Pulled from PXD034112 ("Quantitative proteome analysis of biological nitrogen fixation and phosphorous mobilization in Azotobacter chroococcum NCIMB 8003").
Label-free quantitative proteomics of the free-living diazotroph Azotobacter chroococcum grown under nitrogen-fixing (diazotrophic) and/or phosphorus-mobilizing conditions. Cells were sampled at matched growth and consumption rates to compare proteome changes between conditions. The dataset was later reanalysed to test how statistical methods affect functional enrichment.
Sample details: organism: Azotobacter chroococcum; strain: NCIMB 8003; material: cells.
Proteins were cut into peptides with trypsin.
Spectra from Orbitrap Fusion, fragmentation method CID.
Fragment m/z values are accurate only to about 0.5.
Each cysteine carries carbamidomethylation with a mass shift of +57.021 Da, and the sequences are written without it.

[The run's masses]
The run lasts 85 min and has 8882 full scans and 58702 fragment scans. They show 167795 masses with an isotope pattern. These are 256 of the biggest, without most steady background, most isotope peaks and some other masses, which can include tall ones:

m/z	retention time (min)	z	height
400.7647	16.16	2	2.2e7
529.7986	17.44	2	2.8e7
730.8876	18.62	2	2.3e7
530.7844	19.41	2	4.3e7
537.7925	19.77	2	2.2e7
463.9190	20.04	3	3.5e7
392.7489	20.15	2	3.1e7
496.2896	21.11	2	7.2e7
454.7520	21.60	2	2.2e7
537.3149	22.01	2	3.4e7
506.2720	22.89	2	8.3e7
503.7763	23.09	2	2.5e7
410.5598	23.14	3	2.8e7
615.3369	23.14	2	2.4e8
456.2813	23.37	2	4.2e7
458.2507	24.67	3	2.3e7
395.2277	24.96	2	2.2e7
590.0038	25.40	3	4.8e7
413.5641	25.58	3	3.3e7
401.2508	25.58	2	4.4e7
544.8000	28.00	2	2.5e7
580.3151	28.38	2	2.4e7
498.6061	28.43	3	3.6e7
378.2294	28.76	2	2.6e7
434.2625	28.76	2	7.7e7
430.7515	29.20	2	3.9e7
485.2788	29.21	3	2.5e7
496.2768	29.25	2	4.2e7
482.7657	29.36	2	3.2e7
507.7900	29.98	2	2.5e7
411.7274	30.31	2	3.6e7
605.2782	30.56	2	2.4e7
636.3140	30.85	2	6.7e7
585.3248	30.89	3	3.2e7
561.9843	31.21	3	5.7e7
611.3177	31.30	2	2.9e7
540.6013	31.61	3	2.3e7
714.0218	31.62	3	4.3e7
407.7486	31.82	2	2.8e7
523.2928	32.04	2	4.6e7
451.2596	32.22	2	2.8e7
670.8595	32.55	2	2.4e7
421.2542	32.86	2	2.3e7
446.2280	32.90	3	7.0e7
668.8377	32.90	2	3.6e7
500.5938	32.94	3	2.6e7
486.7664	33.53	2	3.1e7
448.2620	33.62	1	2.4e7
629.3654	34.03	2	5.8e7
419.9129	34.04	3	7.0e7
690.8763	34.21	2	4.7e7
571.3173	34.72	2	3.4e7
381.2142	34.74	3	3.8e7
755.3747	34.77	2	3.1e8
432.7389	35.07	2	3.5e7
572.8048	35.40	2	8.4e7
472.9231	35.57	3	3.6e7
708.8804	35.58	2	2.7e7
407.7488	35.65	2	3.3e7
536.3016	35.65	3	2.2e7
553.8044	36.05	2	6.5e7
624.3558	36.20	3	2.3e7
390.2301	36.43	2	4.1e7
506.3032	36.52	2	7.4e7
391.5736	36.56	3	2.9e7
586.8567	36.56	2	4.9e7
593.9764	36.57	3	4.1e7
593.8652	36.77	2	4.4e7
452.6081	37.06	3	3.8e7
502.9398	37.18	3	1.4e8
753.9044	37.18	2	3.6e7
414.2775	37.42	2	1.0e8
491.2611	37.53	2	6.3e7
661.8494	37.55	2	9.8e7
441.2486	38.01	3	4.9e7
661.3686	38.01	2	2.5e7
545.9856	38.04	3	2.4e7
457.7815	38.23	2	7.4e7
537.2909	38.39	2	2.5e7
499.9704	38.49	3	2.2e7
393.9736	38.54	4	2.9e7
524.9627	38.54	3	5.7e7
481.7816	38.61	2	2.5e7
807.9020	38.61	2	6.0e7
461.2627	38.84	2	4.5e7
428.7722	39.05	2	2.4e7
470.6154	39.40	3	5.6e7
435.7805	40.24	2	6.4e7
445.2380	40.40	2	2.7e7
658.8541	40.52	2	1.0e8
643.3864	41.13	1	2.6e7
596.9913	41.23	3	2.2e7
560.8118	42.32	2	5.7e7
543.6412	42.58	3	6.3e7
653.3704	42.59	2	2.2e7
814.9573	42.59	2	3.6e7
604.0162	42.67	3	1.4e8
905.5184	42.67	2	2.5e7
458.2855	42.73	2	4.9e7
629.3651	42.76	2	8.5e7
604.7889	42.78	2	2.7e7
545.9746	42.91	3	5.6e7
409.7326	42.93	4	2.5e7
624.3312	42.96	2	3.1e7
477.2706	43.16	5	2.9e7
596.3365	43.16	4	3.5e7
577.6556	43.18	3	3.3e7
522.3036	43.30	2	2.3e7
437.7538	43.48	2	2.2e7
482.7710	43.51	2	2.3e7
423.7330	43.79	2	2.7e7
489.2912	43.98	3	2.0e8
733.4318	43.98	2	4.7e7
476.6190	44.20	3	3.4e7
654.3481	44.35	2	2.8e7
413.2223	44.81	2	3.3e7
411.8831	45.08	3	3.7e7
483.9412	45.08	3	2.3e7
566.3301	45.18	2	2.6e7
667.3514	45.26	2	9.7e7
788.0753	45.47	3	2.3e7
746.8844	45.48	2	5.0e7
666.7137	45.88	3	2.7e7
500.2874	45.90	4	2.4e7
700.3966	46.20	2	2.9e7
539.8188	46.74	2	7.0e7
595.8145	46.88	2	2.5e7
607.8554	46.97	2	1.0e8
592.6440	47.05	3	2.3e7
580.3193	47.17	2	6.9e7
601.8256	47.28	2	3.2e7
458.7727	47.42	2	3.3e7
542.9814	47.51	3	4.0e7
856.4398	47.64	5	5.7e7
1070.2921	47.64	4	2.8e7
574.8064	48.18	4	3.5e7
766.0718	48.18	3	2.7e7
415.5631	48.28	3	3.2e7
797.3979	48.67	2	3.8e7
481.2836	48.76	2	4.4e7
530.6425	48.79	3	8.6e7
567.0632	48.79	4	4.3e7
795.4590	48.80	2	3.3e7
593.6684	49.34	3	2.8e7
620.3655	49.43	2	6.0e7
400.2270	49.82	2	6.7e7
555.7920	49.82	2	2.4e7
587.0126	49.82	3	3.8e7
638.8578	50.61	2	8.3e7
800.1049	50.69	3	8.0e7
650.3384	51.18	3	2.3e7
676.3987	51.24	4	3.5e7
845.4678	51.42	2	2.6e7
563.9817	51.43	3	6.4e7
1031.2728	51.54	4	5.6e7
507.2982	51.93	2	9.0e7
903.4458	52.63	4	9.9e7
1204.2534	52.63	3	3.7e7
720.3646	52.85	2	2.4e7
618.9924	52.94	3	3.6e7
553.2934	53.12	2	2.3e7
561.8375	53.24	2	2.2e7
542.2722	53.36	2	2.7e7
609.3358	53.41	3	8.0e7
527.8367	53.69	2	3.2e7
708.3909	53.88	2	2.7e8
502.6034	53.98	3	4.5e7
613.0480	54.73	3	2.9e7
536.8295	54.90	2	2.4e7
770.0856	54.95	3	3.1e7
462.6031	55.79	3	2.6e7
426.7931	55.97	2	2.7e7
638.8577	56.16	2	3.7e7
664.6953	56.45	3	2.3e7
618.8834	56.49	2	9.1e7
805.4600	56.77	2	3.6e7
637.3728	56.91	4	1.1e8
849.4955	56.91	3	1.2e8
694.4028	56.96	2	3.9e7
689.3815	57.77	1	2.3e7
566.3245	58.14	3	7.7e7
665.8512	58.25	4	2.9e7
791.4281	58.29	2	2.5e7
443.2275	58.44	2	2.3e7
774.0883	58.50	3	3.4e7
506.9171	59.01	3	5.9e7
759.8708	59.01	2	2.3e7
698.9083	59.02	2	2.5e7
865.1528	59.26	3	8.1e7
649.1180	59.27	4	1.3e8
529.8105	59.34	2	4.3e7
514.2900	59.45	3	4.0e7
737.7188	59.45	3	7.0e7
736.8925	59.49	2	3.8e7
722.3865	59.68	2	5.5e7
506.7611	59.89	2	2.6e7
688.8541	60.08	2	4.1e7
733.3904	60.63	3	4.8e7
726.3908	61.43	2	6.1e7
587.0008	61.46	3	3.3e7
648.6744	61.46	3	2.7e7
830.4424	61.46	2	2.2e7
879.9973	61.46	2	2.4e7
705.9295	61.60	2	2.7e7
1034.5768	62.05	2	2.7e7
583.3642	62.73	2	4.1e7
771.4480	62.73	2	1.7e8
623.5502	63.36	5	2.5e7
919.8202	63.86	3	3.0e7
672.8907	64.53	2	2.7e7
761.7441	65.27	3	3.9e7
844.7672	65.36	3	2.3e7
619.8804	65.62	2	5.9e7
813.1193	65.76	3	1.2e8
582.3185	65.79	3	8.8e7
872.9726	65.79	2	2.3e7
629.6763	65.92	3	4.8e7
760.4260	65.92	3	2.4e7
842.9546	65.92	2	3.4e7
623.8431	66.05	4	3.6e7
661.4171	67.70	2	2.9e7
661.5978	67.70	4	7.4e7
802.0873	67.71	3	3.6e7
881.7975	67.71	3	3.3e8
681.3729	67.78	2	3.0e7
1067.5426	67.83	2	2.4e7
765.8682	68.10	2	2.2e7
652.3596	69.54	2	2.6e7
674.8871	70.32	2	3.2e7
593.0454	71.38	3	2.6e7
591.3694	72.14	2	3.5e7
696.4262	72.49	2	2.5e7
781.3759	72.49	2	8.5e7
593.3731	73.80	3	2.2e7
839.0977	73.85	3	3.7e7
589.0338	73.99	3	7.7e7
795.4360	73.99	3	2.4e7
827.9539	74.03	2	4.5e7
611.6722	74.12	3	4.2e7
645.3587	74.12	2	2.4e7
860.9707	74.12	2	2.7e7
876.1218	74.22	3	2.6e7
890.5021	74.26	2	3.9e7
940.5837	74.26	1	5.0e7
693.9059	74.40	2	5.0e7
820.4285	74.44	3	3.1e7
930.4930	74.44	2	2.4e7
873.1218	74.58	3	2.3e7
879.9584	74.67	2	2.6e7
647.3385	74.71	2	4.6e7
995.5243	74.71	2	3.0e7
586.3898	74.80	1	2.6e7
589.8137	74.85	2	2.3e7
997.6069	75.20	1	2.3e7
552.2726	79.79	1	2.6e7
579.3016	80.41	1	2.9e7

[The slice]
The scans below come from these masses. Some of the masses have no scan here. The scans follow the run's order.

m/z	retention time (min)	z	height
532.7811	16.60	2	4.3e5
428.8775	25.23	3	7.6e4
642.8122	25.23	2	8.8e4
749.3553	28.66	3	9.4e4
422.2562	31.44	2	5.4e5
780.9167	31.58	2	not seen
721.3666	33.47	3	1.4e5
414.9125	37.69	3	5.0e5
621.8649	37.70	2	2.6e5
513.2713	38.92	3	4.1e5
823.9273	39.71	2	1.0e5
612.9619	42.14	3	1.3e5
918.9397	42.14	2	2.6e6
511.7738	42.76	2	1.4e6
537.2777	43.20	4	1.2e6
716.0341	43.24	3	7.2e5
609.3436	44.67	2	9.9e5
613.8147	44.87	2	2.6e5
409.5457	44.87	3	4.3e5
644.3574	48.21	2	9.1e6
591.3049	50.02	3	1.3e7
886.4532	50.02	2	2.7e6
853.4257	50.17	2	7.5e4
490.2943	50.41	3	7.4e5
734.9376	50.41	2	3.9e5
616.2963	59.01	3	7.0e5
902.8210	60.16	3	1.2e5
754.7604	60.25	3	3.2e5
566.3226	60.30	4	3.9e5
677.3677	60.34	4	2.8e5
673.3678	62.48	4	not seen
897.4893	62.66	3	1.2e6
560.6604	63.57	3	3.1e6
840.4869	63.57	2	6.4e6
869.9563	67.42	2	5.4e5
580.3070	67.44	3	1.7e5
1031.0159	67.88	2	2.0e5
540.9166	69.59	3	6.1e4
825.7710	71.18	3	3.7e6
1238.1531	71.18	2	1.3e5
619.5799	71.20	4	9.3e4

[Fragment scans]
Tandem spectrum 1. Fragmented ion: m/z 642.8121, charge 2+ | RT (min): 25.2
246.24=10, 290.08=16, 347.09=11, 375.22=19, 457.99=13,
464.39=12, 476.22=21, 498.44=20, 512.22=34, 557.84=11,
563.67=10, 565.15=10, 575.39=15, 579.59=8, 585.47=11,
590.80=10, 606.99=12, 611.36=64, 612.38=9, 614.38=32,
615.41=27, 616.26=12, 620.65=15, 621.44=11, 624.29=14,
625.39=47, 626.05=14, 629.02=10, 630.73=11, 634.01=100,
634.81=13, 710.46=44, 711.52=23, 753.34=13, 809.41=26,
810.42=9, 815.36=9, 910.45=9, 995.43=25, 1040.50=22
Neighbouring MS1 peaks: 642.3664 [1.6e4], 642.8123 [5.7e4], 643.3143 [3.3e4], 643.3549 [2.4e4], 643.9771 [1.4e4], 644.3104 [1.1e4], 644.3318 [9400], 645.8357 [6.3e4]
Plausible peptides:
1. CEGEVVVHEAR, probability 0.99
Annotated peaks:
- 246.24: y2
- 290.08: b2
- 347.09: b3
- 375.22: y3
- 476.22: b4
- 498.44: y9++
- 512.22: y4
- 575.39: b5
- 611.36: y5
- 612.38: y5 isotope
- 634.01: parent-H2O++
- 710.46: y6
- 711.52: y6 isotope
- 809.41: y7
- 810.42: y7 isotope
- 910.45: b8
- 995.43: y9

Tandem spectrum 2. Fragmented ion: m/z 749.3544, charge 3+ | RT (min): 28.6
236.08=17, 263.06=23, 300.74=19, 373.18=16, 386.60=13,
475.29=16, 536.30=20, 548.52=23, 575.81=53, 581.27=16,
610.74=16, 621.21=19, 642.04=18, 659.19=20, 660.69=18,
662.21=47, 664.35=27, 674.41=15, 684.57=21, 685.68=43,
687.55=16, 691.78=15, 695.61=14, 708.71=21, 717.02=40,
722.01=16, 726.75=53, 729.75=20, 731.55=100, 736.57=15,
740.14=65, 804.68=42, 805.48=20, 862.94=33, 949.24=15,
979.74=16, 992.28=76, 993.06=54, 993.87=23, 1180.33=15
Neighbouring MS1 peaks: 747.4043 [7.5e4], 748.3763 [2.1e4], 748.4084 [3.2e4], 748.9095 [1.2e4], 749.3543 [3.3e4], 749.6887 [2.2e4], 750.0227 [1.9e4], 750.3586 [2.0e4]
Plausible peptides:
1. YVSGDHVDRGPGSDGKEWER, probability 0.90
Annotated peaks:
- 263.06: b2
- 575.81: y15+++
- 621.21: b12++
- 659.19: b6
- 662.21: y18+++
- 664.35: b13++
- 687.55: y12++
- 722.01: b14++
- 862.94: y15++
- 949.24: y17++
- 992.28: y18++

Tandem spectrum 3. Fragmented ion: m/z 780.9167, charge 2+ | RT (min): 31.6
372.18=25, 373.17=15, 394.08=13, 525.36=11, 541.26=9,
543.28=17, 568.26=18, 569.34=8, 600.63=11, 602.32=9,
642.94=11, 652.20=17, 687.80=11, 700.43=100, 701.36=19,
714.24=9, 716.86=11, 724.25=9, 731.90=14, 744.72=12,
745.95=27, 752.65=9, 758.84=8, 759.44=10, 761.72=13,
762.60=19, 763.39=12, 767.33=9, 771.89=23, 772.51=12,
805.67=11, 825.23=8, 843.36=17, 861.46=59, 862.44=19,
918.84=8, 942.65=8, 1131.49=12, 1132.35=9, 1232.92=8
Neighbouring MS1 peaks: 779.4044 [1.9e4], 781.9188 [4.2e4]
Plausible peptides:
1. SVAATMGKDPSQLQK, probability 0.90
Annotated peaks:
- 543.28: b6-H2O
- 687.80: y13++
- 700.43: y6
- 701.36: y6 isotope
- 771.89: parent-H2O++
- 843.36: b9-H2O
- 861.46: b9
- 862.44: b9 isotope
- 1131.49: y10
- 1132.35: y10 isotope

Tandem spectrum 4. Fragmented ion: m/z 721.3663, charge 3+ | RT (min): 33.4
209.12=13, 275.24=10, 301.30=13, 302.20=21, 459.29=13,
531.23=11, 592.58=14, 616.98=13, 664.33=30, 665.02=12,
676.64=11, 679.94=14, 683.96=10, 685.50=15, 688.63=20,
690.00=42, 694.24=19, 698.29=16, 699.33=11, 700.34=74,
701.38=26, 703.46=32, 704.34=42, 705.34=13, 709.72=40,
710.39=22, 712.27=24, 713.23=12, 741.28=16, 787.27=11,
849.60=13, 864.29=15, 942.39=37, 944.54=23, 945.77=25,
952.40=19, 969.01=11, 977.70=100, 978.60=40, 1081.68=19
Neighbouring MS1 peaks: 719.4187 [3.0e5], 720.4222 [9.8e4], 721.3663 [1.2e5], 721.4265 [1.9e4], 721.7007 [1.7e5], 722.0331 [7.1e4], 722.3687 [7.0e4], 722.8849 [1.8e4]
Plausible peptides:
1. AHAGKLENIFETM[+15.9949]GQDEKK, probability 0.60
2. AHAGKLENIFESM[+15.9949]GQEEKK, probability 0.30
The evidence is split between these peptides.
Annotated peaks, assuming the first:
- 209.12: b2
- 275.24: y2
- 704.34: y6
- 705.34: y6 isotope
- 849.60: y14++
- 942.39: y16++
- 944.54: b17++
- 952.40: y8
- 977.70: y17++
- 1081.68: b10 or y9

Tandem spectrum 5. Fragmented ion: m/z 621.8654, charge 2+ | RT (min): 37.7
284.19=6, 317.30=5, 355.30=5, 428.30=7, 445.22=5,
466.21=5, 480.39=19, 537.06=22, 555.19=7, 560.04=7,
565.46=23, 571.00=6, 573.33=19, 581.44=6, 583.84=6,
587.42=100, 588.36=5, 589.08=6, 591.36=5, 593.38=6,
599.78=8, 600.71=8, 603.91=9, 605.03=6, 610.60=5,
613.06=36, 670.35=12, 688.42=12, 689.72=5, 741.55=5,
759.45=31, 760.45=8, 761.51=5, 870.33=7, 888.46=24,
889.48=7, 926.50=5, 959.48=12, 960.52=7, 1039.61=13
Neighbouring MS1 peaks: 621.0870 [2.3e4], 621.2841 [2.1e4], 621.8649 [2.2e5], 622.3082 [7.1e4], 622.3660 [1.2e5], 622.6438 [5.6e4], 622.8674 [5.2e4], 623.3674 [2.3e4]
Plausible peptides:
1. LGLAEADKQLGK, probability 0.99
Annotated peaks:
- 284.19: b3
- 317.30: y3
- 355.30: b4
- 428.30: y4-NH3
- 445.22: y4
- 466.21: b5-H2O
- 480.39: y9++
- 537.06: y10++
- 565.46: y11++
- 573.33: y5
- 613.06: parent-H2O++
- 670.35: b7
- 688.42: y6
- 741.55: y7-H2O
- 759.45: y7
- 760.45: y7 isotope
- 888.46: y8
- 889.48: y8 isotope
- 926.50: b9
- 959.48: y9
- 960.52: y9 isotope
- 1039.61: b10

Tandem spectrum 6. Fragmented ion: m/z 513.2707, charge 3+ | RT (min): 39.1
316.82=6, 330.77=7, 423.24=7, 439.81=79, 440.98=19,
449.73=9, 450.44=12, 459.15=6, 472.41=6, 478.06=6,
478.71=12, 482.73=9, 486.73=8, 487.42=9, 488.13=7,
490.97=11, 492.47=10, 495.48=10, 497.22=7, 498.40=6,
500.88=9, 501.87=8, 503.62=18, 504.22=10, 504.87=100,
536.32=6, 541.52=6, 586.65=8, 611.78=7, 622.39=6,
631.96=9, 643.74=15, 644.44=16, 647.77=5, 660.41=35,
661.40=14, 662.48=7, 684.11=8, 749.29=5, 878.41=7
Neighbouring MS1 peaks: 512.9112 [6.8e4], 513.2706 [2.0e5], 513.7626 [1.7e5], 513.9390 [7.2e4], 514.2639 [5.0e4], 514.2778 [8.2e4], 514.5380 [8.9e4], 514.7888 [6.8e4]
Plausible peptides:
1. YRALGVPGEQEYR, probability 0.90
Annotated peaks:
- 330.77: b6++
- 439.81: y7++
- 472.41: b9++
- 487.42: b4-NH3
- 504.22: b4
- 536.32: b10++
- 660.41: b6
- 661.40: b6 isotope
- 878.41: y7

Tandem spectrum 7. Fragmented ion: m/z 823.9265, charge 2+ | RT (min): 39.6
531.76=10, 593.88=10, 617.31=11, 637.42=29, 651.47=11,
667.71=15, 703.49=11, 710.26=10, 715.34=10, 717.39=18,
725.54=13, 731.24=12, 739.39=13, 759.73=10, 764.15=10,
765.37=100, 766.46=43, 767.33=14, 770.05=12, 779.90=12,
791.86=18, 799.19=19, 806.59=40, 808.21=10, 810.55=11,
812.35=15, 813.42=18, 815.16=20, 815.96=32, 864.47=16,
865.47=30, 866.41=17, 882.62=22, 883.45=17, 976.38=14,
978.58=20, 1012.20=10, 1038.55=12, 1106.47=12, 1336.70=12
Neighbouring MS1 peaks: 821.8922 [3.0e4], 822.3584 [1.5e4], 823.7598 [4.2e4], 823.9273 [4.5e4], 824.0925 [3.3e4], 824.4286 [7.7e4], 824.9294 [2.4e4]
Plausible peptides:
1. AVAANNQNVGAGYIER, probability 0.90
Annotated peaks:
- 637.42: y5
- 651.47: b7-H2O
- 703.49: y13++
- 765.37: y7
- 766.46: y7 isotope
- 815.16: parent-H2O++
- 864.47: y8 or b9-H2O
- 865.47: b9-NH3
- 866.41: b9-NH3 isotope
- 882.62: b9
- 978.58: y9
- 1106.47: y10

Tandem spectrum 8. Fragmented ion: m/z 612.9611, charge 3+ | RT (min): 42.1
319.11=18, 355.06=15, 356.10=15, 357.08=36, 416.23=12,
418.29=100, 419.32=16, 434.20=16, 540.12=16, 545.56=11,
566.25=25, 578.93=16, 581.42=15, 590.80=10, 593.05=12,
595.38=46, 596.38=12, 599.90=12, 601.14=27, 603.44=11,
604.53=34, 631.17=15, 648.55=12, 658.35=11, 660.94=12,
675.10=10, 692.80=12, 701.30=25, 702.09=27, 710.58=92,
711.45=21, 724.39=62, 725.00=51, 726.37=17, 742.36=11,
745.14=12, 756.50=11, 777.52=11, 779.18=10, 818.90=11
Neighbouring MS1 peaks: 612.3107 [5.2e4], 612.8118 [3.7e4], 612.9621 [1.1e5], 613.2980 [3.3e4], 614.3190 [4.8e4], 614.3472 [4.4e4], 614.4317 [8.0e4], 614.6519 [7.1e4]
Plausible peptides:
1. GTAGFSANADGEQNVVSGR, probability 0.90
Annotated peaks:
- 319.11: y3
- 416.23: b5-H2O
- 418.29: y4
- 419.32: y4 isotope
- 434.20: b5
- 566.25: y11++
- 631.17: y6
- 660.94: b14++
- 710.58: b15++
- 742.36: y7-NH3
- 777.52: b9

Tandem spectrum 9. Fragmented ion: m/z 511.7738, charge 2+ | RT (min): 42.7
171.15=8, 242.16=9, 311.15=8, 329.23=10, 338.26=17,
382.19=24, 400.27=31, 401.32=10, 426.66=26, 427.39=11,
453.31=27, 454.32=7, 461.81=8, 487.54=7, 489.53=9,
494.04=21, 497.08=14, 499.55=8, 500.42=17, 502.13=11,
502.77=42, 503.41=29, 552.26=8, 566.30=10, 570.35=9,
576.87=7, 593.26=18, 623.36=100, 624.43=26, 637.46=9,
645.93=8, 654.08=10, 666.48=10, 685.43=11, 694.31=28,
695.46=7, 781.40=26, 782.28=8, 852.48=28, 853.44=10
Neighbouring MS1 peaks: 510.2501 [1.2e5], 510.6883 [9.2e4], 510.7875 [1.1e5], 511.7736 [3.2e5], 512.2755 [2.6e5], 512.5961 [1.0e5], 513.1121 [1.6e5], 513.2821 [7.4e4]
Plausible peptides:
1. GLASAGLDYR, probability 0.99
Annotated peaks:
- 171.15: b2
- 242.16: b3
- 311.15: b4-H2O
- 329.23: b4
- 338.26: y2
- 382.19: b5-H2O or y7-H2O++
- 400.27: b5
- 401.32: b5 isotope
- 453.31: y3
- 454.32: y3 isotope
- 502.77: parent-H2O++
- 566.30: y4
- 570.35: b7
- 623.36: y5
- 624.43: y5 isotope
- 685.43: b8
- 694.31: y6
- 695.46: y6 isotope
- 781.40: y7
- 782.28: y7 isotope
- 852.48: y8
- 853.44: y8 isotope

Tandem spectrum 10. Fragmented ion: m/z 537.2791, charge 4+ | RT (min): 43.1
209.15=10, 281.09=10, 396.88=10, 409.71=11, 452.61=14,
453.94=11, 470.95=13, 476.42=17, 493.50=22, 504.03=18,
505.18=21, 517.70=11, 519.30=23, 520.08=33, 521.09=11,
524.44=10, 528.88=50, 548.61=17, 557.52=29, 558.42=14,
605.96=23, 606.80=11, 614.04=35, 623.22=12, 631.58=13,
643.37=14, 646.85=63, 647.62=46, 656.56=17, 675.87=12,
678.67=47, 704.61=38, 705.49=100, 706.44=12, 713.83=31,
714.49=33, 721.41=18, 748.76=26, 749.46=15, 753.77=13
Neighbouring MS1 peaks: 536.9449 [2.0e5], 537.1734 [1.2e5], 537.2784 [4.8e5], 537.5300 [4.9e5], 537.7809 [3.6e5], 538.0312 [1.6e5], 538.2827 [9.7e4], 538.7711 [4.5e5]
Plausible peptides:
1. AHAGKLENIFETMGQDEKK, probability 0.90
Annotated peaks:
- 209.15: b2
- 519.30: y4
- 605.96: b11++
- 646.85: y17+++
- 656.56: b12++
- 704.61: y6

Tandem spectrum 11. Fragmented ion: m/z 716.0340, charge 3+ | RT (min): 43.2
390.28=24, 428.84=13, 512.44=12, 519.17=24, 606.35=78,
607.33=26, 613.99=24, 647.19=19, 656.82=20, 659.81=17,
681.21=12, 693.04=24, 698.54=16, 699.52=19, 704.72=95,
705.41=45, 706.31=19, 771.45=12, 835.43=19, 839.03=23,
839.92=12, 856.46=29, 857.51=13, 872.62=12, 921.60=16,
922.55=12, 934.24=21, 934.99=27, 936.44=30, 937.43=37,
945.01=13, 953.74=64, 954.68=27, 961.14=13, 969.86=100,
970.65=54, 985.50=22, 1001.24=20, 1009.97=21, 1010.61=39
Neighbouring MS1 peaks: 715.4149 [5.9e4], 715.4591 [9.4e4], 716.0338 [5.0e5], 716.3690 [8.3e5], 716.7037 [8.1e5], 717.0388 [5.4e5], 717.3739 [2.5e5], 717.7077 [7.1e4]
Plausible peptides:
1. AHAGKLENIFETMGQDEKK, probability 0.90
Annotated peaks:
- 519.17: y4
- 647.19: y5
- 656.82: b12++
- 835.43: y7
- 934.24: y16++ or b9
- 936.44: y8
- 969.86: y17++

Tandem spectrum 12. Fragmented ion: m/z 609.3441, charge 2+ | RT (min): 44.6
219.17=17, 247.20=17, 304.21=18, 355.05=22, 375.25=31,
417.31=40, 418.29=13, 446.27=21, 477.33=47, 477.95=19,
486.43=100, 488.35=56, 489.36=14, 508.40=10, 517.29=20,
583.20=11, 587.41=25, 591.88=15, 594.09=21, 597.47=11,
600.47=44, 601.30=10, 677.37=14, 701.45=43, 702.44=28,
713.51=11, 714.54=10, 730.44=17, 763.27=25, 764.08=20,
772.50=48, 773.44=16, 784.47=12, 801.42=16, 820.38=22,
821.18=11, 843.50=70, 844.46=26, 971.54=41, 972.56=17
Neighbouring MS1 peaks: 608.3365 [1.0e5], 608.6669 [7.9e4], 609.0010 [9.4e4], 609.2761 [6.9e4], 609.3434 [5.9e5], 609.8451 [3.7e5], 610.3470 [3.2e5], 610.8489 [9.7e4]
Plausible peptides:
1. FVQAANVALER, probability 0.99
Annotated peaks:
- 219.17: a2
- 247.20: b2
- 304.21: y2
- 375.25: b3
- 417.31: y3
- 446.27: b4
- 486.43: y9++
- 488.35: y4
- 489.36: y4 isotope
- 517.29: b5
- 587.41: y5
- 600.47: parent-H2O++
- 701.45: y6
- 713.51: b7-NH3
- 730.44: b7
- 772.50: y7
- 773.44: y7 isotope
- 784.47: b8-NH3
- 801.42: b8
- 843.50: y8
- 844.46: y8 isotope
- 971.54: y9
- 972.56: y9 isotope

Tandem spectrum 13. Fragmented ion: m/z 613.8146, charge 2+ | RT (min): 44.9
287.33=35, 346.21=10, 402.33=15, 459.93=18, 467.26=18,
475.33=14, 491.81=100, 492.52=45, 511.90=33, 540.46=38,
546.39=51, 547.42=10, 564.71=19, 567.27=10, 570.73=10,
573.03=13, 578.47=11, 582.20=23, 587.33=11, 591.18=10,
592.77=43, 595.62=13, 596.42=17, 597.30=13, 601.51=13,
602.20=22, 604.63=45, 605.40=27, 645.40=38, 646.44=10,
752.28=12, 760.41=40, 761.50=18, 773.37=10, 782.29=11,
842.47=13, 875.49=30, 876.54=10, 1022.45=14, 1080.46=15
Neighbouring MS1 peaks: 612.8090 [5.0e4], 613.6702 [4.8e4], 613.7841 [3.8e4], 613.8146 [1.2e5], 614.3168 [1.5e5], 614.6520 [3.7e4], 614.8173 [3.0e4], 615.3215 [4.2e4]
Plausible peptides:
1. FGFDDVAEKAK, probability 0.99
Annotated peaks:
- 346.21: y3
- 467.26: b4
- 475.33: y4
- 511.90: y9++
- 540.46: y10++
- 546.39: y5
- 547.42: y5 isotope
- 582.20: b5
- 604.63: parent-H2O++
- 645.40: y6
- 646.44: y6 isotope
- 752.28: b7
- 760.41: y7
- 761.50: y7 isotope
- 875.49: y8
- 876.54: y8 isotope
- 1022.45: y9
- 1080.46: b10

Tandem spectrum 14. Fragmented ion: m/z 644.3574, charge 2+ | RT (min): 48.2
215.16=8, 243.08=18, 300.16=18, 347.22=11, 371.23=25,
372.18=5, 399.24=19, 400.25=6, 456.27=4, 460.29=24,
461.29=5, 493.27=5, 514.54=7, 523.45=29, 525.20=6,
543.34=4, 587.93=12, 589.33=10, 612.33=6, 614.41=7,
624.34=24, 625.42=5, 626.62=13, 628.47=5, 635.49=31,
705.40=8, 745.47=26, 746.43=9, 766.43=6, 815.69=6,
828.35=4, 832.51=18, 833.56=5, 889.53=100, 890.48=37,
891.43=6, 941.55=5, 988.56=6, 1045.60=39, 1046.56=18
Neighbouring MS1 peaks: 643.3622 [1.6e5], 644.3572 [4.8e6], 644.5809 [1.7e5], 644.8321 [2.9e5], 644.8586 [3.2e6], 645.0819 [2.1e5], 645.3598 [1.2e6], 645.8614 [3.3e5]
Plausible peptides:
1. IEGVGSVGEITAR, probability 0.99
Annotated peaks:
- 215.16: a2
- 243.08: b2
- 300.16: b3
- 347.22: y3
- 371.23: a4
- 399.24: b4
- 400.25: b4 isotope
- 456.27: b5
- 460.29: y4
- 461.29: y4 isotope
- 523.45: y11++
- 525.20: b6-H2O
- 543.34: b6
- 587.93: y12++
- 589.33: y5
- 614.41: a7
- 624.34: b7-H2O
- 625.42: b7-H2O isotope
- 628.47: y6-H2O
- 635.49: parent-H2O++
- 745.47: y7
- 746.43: y7 isotope
- 828.35: b9
- 832.51: y8
- 833.56: y8 isotope
- 889.53: y9
- 890.48: y9 isotope
- 941.55: b10
- 988.56: y10
- 1045.60: y11
- 1046.56: y11 isotope

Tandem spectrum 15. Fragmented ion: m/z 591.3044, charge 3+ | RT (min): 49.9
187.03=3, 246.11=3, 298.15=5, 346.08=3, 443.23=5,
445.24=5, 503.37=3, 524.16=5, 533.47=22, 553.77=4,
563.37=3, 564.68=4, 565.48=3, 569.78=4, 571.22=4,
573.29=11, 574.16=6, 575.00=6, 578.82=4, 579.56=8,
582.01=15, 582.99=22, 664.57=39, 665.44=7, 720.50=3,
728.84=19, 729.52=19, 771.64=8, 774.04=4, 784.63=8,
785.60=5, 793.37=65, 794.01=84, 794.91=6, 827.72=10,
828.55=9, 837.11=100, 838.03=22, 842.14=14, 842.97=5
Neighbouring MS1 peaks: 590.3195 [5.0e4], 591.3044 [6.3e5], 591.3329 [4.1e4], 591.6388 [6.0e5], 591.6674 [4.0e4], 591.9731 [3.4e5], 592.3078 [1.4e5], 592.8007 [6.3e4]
Plausible peptides:
1. VSEEYVEQFTKGEVK, probability 0.99
Annotated peaks:
- 187.03: b2
- 246.11: y2
- 298.15: b3-H2O
- 445.24: b4
- 533.47: y9++
- 582.99: y10++
- 664.57: y11++
- 728.84: y12++
- 793.37: y13++
- 837.11: y14++

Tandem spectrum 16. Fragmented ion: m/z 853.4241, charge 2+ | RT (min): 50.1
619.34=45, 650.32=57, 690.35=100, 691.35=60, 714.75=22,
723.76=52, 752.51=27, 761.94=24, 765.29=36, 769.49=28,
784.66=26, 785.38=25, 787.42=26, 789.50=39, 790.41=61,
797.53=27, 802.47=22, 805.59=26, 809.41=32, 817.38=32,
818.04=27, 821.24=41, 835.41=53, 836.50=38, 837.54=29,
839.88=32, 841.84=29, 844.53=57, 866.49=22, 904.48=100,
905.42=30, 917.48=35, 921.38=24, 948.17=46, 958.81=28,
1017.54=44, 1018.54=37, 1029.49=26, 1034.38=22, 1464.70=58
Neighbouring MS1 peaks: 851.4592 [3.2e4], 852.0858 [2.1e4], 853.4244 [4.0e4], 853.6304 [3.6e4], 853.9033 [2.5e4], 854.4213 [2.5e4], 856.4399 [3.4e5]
Plausible peptides:
1. IQTQSMLDVADNSGAR, probability 0.90
Annotated peaks:
- 619.34: y6
- 690.35: y7
- 785.38: b7-NH3
- 789.50: y8
- 802.47: b7
- 844.53: parent-H2O++
- 904.48: y9
- 905.42: y9 isotope
- 917.48: b8
- 1017.54: y10
- 1464.70: y14

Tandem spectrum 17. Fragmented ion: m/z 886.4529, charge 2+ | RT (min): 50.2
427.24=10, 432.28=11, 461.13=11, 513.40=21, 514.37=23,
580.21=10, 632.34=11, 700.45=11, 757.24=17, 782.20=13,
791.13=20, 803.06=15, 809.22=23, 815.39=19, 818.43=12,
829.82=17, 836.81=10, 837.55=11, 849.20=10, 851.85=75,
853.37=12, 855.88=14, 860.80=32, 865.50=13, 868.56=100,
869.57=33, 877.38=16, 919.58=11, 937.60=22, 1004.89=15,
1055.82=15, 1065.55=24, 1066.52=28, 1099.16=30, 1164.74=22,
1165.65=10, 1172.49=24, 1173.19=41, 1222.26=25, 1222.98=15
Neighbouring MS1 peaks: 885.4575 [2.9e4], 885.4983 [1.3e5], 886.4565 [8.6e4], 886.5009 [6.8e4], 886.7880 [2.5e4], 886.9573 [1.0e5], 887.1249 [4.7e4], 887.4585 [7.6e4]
Plausible peptides:
1. VSEEYVEQFTKGEVK, probability 0.90
Annotated peaks:
- 427.24: b4-H2O
- 432.28: y4
- 580.21: a5
- 818.43: b7-H2O
- 877.38: parent-H2O++
- 919.58: y8-NH3
- 1065.55: y9
- 1164.74: y10
- 1165.65: y10 isotope

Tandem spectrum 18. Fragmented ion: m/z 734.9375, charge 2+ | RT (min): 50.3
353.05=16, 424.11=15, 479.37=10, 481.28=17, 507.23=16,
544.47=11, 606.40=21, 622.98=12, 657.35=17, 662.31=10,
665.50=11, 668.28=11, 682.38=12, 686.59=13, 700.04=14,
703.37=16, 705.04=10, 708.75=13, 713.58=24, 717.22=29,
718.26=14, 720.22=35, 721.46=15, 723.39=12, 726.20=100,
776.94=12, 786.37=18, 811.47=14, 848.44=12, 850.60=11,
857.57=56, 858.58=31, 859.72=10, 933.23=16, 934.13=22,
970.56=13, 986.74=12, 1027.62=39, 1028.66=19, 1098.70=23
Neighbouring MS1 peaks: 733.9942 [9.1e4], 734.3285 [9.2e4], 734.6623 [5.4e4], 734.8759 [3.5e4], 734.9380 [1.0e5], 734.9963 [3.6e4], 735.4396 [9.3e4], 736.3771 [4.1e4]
Plausible peptides:
1. EQIAGIAEIQLKR, probability 0.99
Annotated peaks:
- 353.05: b3-H2O
- 424.11: b4-H2O
- 481.28: b5-H2O
- 544.47: y4
- 606.40: y11++
- 657.35: y5
- 665.50: b7-H2O
- 726.20: parent-H2O++
- 786.37: y6
- 857.57: y7
- 858.58: y7 isotope
- 970.56: y8
- 1027.62: y9
- 1028.66: y9 isotope
- 1098.70: y10

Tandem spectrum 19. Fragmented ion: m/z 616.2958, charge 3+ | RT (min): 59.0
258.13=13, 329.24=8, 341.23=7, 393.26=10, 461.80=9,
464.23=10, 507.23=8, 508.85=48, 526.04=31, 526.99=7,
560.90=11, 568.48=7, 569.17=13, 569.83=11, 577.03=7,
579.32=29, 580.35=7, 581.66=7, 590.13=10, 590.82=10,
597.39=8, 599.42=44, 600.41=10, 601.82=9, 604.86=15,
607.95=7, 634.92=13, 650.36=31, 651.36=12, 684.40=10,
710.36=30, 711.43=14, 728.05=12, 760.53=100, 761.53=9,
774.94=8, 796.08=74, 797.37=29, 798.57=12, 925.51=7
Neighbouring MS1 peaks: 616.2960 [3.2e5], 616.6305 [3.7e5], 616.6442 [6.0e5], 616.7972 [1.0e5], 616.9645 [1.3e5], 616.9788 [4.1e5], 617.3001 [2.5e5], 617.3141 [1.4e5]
Plausible peptides:
1. RFYENPDQFADAFAR, probability 0.99
Annotated peaks:
- 393.26: y3
- 461.80: b7++
- 464.23: y4
- 526.04: b8++
- 569.17: y10++
- 579.32: y5
- 580.35: y5 isotope
- 599.42: b9++
- 634.92: b10++
- 650.36: y6
- 651.36: y6 isotope
- 710.36: b5
- 711.43: b5 isotope
- 728.05: b12++
- 797.37: y7
- 798.57: y7 isotope
- 925.51: y8

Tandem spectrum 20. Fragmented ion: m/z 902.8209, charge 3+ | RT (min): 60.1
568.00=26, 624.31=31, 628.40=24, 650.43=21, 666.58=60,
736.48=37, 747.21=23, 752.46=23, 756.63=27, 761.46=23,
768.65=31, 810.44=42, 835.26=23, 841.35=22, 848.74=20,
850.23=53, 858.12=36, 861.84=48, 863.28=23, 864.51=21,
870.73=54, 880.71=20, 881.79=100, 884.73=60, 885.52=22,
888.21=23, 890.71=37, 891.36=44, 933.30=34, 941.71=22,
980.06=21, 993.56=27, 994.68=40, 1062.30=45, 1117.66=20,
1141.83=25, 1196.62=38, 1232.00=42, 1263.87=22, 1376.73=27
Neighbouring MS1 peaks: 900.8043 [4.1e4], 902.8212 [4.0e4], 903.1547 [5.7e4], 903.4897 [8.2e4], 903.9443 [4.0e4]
Plausible peptides:
1. ARLPEGVSALSDEQLM[+15.9949]QLKNTYVK, probability 0.90
Annotated peaks:
- 624.31: y5 or b6
- 752.46: y6
- 810.44: b8
- 993.56: y8
- 994.68: b10
- 1196.62: b12

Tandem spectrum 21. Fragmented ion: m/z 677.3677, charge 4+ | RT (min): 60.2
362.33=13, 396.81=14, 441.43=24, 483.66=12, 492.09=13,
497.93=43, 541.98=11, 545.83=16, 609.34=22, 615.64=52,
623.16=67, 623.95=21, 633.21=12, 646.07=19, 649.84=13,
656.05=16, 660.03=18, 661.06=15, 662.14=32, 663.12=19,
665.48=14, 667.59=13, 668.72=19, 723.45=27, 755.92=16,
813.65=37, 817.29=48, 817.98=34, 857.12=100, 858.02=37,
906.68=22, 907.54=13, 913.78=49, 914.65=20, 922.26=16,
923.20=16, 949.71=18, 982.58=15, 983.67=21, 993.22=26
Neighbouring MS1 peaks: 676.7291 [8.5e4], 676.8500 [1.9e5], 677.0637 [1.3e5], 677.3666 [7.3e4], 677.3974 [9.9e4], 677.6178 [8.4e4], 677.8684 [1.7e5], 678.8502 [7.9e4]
Plausible peptides:
1. ARLPEGVSALSDEQLM[+15.9949]QLKNTYVK, probability 0.90
Annotated peaks:
- 609.34: y15+++
- 662.14: y17+++
- 755.92: y12++
- 813.65: y13++
- 857.12: b16++ or y14++
- 913.78: y15++
- 993.22: y8

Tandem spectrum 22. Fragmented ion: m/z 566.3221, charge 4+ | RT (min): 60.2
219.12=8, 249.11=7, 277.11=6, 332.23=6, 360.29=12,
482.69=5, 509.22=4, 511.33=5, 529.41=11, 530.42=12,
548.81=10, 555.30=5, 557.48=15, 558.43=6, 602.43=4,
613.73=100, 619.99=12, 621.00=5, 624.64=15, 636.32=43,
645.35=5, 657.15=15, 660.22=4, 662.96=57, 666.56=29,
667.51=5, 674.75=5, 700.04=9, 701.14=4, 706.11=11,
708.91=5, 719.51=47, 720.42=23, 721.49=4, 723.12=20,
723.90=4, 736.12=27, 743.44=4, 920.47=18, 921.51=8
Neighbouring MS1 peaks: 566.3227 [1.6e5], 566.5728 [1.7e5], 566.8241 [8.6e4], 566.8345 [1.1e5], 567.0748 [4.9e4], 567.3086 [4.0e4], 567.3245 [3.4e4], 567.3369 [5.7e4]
Plausible peptides:
1. FEEDVVQKDIQLVPYKIAK, probability 0.99
Annotated peaks:
- 249.11: a2
- 277.11: b2
- 360.29: y6++ or b6++
- 530.42: y9++
- 619.99: y16+++ or b5
- 662.96: y17+++
- 666.56: b11++
- 706.11: y18+++ or b18+++
- 719.51: y6
- 720.42: y6 isotope
- 723.12: b12++

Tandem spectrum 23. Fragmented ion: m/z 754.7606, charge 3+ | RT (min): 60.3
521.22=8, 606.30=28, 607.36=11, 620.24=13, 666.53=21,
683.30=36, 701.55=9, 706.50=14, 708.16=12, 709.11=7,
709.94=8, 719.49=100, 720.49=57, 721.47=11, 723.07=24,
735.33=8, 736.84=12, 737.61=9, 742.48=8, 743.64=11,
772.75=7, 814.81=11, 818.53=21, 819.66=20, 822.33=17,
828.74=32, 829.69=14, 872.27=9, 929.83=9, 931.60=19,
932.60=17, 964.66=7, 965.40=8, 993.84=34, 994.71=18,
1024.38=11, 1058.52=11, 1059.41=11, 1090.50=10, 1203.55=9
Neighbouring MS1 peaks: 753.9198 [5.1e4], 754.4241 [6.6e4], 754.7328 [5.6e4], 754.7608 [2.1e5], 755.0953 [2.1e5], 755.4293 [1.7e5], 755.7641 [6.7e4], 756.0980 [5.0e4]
Same neutral mass as scan 22, in a different charge state and at about the same time. The peaks in common include that scan's b11++, b12++ and y6.
Plausible peptides:
1. FEEDVVQKDIQLVPYKIAK, probability 0.99
Annotated peaks:
- 521.22: b4
- 620.24: b5
- 666.53: b11++
- 719.49: y6
- 720.49: y6 isotope
- 723.07: b12++
- 818.53: y7
- 822.33: y14++
- 931.60: y8
- 993.84: y17++
- 1058.52: b18++ or y18++
- 1090.50: b9
- 1203.55: b10

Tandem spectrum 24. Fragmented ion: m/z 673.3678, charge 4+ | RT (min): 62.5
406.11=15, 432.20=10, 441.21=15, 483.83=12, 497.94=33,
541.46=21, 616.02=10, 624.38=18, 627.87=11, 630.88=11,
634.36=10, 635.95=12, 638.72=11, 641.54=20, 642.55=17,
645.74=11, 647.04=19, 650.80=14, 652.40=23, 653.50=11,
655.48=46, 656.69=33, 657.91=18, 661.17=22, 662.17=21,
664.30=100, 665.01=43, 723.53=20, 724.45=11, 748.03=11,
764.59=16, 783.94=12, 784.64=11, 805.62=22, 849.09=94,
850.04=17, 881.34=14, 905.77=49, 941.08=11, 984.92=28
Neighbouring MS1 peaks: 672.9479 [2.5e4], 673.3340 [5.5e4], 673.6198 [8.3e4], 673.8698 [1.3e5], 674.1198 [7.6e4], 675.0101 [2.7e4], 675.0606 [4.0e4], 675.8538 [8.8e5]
Against scan 21, the neutral mass is about 16.00 Da lighter. Moved by the same mass, divided by the ion's charge: scan 21's y12++ to 748.03, y13++ to 805.62, y15++ to 905.77.
Plausible peptides:
1. ARLPEGVSALSDEQLMQLKNTYVK, probability 0.90
Annotated peaks:
- 497.94: b10++
- 541.46: b11++
- 624.38: y5 or b6
- 627.87: y16+++
- 723.53: b7
- 724.45: b7 isotope
- 748.03: y12++
- 783.94: b15++
- 805.62: y13++
- 849.09: y14++ or b23+++
- 881.34: b9
- 905.77: y15++
- 941.08: y16++
- 984.92: y17++

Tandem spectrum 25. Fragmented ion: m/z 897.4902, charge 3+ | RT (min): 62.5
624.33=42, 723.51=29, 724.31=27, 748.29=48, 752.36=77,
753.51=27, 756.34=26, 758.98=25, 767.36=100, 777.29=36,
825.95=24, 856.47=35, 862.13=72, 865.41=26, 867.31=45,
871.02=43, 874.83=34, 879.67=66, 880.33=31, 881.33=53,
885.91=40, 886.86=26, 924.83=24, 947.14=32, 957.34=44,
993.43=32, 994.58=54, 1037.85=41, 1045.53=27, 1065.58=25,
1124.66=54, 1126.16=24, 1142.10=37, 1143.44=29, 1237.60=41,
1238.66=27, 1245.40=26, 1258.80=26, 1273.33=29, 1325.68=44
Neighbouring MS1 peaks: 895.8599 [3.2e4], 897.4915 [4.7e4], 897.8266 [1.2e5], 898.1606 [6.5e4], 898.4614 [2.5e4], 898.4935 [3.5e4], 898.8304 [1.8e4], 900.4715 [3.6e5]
The same neutral mass as scan 24, in a different charge state and at about the same time. Recurring here: scan 24's b7, b9 and y12++.
Plausible peptides:
1. ARLPEGVSALSDEQLMQLKNTYVK, probability 0.90
Annotated peaks:
- 624.33: y5 or b6
- 723.51: b7
- 748.29: y12++
- 752.36: y6
- 753.51: y6 isotope
- 865.41: y7
- 881.33: b9
- 993.43: y8
- 994.58: b10
- 1124.66: y9
- 1237.60: y10
- 1238.66: y10 isotope
- 1325.68: b13

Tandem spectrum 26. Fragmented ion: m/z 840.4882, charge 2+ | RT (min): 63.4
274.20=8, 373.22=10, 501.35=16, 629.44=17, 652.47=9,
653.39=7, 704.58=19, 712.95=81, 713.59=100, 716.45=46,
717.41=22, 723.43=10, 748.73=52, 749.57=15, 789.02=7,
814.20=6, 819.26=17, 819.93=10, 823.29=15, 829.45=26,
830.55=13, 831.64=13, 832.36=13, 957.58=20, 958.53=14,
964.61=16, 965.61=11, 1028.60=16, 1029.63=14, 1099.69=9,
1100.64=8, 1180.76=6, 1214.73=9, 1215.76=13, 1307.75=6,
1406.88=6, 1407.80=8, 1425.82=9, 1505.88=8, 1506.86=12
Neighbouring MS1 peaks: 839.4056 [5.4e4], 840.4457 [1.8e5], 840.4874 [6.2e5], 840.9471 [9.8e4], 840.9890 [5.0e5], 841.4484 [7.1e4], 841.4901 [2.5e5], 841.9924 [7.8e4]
Plausible peptides:
1. ALAPIDAAQLSQQVVR, probability 0.99
Annotated peaks:
- 274.20: y2
- 373.22: y3
- 501.35: y4
- 629.44: y5
- 652.47: b7
- 712.95: y13++
- 716.45: y6
- 717.41: y6 isotope
- 723.43: b8
- 748.73: y14++
- 829.45: y7
- 830.55: y7 isotope
- 831.64: parent-H2O++
- 957.58: y8
- 958.53: y8 isotope
- 964.61: b10
- 965.61: b10 isotope
- 1028.60: y9
- 1099.69: y10
- 1214.73: y11
- 1307.75: b13
- 1407.80: y13-NH3
- 1505.88: b15

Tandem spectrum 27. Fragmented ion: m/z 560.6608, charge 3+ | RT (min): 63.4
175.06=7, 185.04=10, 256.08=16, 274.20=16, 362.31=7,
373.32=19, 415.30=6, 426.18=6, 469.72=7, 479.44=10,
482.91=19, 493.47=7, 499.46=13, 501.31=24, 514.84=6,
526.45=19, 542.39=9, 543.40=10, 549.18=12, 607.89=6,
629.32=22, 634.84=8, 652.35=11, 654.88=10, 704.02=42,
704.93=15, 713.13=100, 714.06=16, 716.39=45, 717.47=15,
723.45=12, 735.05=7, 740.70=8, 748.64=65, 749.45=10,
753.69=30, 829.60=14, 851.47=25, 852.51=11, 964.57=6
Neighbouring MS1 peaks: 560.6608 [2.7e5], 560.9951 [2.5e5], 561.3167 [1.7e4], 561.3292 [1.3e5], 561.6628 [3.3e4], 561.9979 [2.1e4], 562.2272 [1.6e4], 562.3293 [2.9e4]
The same neutral mass as scan 26, at another charge and at about the same time. Shared peaks include scan 26's y2, y3, y4, y5, y6, y7, y13++ and y14++.
Plausible peptides:
1. ALAPIDAAQLSQQVVR, probability 0.99
Annotated peaks:
- 175.06: y1
- 185.04: b2
- 256.08: b3
- 274.20: y2
- 362.31: b8++
- 373.32: y3
- 415.30: y7++
- 426.18: b9++
- 479.44: y8++
- 482.91: b10++
- 501.31: y4
- 514.84: y9++
- 526.45: b11++
- 607.89: y11++
- 629.32: y5
- 652.35: b7
- 704.02: b14++
- 713.13: y13++
- 716.39: y6
- 717.47: y6 isotope
- 723.45: b8
- 748.64: y14++
- 753.69: b15++
- 829.60: y7
- 851.47: b9
- 852.51: b9 isotope
- 964.57: b10

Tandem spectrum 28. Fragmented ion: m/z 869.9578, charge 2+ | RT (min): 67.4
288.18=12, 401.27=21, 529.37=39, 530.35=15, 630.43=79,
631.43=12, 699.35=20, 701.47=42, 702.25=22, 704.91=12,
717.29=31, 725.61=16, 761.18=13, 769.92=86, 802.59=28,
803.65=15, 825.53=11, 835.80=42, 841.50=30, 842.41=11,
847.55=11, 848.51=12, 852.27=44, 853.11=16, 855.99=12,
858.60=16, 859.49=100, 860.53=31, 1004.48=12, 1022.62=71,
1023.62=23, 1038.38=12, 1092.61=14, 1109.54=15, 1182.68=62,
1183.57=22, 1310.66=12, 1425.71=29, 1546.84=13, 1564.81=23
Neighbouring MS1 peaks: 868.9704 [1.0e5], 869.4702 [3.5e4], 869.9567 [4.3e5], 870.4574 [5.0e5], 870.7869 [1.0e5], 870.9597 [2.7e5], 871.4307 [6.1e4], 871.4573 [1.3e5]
Plausible peptides:
1. SIIDQCYGTATQLLR, probability 0.99
Annotated peaks:
- 288.18: y2
- 401.27: y3 or a4
- 529.37: y4
- 530.35: y4 isotope
- 630.43: y5
- 631.43: y5 isotope
- 699.35: b6-H2O
- 701.47: y6
- 717.29: b6
- 769.92: y13++
- 802.59: y7
- 803.65: y7 isotope
- 841.50: y8-H2O
- 842.41: y8-H2O isotope
- 859.49: y8
- 860.53: y8 isotope
- 1022.62: y9
- 1023.62: y9 isotope
- 1038.38: b9
- 1109.54: b10
- 1182.68: y10
- 1183.57: y10 isotope
- 1310.66: y11
- 1425.71: y12
- 1546.84: b14-H2O
- 1564.81: b14

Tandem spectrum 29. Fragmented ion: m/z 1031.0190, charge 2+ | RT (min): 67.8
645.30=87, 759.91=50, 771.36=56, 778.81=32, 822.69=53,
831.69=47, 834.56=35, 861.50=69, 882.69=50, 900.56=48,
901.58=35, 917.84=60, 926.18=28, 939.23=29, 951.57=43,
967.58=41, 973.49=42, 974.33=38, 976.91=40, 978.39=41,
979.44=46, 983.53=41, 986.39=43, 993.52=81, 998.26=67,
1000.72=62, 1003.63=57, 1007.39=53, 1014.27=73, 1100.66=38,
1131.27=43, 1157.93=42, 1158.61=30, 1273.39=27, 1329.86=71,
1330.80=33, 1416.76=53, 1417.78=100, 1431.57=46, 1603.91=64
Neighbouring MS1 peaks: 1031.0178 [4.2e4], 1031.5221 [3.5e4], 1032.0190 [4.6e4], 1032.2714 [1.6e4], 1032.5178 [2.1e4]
Plausible peptides:
1. CVAQWSGDGSIAEIELTPK, probability 0.90
Annotated peaks:
- 645.30: b5
- 771.36: b7-H2O
- 900.56: y8
- 901.58: y8 isotope
- 1100.66: y10
- 1329.86: y13
- 1330.80: y13 isotope
- 1416.76: y14

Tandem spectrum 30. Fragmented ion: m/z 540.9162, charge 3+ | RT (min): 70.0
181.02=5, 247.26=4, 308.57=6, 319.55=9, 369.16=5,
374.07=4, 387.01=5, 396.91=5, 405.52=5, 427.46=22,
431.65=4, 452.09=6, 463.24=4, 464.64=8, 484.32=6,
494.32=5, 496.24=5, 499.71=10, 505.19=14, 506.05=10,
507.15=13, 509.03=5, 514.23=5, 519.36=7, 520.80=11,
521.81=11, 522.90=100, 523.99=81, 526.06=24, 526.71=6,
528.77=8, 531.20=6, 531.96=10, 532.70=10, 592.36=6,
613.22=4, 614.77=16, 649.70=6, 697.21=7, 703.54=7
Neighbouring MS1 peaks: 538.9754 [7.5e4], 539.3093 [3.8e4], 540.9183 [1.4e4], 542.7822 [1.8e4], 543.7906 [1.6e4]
Plausible peptides: unidentified

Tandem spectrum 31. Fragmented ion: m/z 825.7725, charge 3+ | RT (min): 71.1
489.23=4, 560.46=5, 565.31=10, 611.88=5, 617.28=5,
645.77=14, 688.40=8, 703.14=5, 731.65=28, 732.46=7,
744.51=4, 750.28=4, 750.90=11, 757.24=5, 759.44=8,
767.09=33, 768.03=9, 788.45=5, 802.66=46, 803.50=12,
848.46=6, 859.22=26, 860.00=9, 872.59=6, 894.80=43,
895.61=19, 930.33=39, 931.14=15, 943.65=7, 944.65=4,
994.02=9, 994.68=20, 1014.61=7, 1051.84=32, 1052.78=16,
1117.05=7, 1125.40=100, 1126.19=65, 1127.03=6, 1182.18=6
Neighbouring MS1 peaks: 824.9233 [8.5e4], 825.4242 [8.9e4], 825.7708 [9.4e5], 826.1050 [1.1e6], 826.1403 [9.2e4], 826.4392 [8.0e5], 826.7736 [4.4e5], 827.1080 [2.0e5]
Plausible peptides:
1. ILFDQAALAAGDGLRDPADYVQR, probability 0.99
Annotated peaks:
- 489.23: b4
- 560.46: y9++
- 565.31: y4
- 617.28: b5
- 645.77: y11++
- 688.40: b6
- 703.14: y12++
- 731.65: y13++
- 757.24: b15++
- 759.44: b7
- 767.09: y14++
- 802.66: y15++
- 848.46: y7
- 859.22: y16++
- 872.59: b8
- 894.80: y17++
- 930.33: y18++
- 943.65: b9
- 944.65: b9 isotope
- 994.02: y19++
- 1014.61: b10
- 1051.84: y20++
- 1125.40: y21++

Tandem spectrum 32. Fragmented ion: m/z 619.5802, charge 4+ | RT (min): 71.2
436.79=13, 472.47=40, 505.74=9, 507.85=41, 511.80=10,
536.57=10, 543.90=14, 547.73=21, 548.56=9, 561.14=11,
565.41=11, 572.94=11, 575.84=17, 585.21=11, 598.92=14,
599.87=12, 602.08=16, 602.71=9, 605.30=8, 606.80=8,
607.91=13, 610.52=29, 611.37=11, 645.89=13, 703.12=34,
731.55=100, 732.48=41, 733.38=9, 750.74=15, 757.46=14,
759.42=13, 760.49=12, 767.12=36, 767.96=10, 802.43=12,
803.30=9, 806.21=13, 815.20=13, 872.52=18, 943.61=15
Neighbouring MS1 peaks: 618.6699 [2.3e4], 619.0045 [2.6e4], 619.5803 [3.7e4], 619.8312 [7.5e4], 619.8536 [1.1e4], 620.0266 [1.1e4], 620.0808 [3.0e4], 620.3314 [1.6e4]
The same neutral mass as scan 31, at another charge and at about the same time. The peaks in common include that scan's b7, b8, b9, y4, y12++, y13++, y14++ and y15++.
Plausible peptides:
1. ILFDQAALAAGDGLRDPADYVQR, probability 0.90
Annotated peaks:
- 472.47: b9++
- 507.85: b10++
- 536.57: b11++
- 565.41: y4
- 703.12: y12++
- 731.55: y13++
- 759.42: b7
- 767.12: y14++
- 802.43: y15++
- 872.52: b8
- 943.61: b9

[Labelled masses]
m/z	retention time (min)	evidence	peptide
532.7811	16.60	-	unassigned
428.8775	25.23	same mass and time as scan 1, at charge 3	CEGEVVVHEAR
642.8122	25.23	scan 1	CEGEVVVHEAR
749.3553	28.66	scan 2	YVSGDHVDRGPGSDGKEWER
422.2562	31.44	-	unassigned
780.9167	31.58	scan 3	SVAATMGKDPSQLQK
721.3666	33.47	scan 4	AHAGKLENIFETM[+15.9949]GQDEKK (uncertain)
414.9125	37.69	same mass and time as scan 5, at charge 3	LGLAEADKQLGK
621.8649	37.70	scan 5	LGLAEADKQLGK
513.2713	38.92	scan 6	YRALGVPGEQEYR
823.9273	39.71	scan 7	AVAANNQNVGAGYIER
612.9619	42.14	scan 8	GTAGFSANADGEQNVVSGR
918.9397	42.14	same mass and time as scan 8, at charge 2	GTAGFSANADGEQNVVSGR
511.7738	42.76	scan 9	GLASAGLDYR
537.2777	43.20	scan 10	AHAGKLENIFETMGQDEKK
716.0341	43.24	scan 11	AHAGKLENIFETMGQDEKK
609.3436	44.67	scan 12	FVQAANVALER
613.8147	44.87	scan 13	FGFDDVAEKAK
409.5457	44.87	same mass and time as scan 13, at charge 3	FGFDDVAEKAK
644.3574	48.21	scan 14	IEGVGSVGEITAR
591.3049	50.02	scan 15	VSEEYVEQFTKGEVK
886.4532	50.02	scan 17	VSEEYVEQFTKGEVK
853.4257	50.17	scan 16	IQTQSMLDVADNSGAR
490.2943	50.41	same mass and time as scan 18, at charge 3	EQIAGIAEIQLKR
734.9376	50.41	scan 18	EQIAGIAEIQLKR
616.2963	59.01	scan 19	RFYENPDQFADAFAR
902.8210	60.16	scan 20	ARLPEGVSALSDEQLM[+15.9949]QLKNTYVK
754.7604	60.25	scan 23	FEEDVVQKDIQLVPYKIAK
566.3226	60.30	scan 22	FEEDVVQKDIQLVPYKIAK
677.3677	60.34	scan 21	ARLPEGVSALSDEQLM[+15.9949]QLKNTYVK
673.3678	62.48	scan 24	ARLPEGVSALSDEQLMQLKNTYVK
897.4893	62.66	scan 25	ARLPEGVSALSDEQLMQLKNTYVK
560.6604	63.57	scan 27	ALAPIDAAQLSQQVVR
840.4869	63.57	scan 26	ALAPIDAAQLSQQVVR
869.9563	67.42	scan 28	SIIDQCYGTATQLLR
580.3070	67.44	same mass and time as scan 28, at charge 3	SIIDQCYGTATQLLR
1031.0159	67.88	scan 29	CVAQWSGDGSIAEIELTPK
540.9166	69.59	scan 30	unassigned
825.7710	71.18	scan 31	ILFDQAALAAGDGLRDPADYVQR
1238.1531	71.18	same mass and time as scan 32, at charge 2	ILFDQAALAAGDGLRDPADYVQR
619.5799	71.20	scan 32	ILFDQAALAAGDGLRDPADYVQR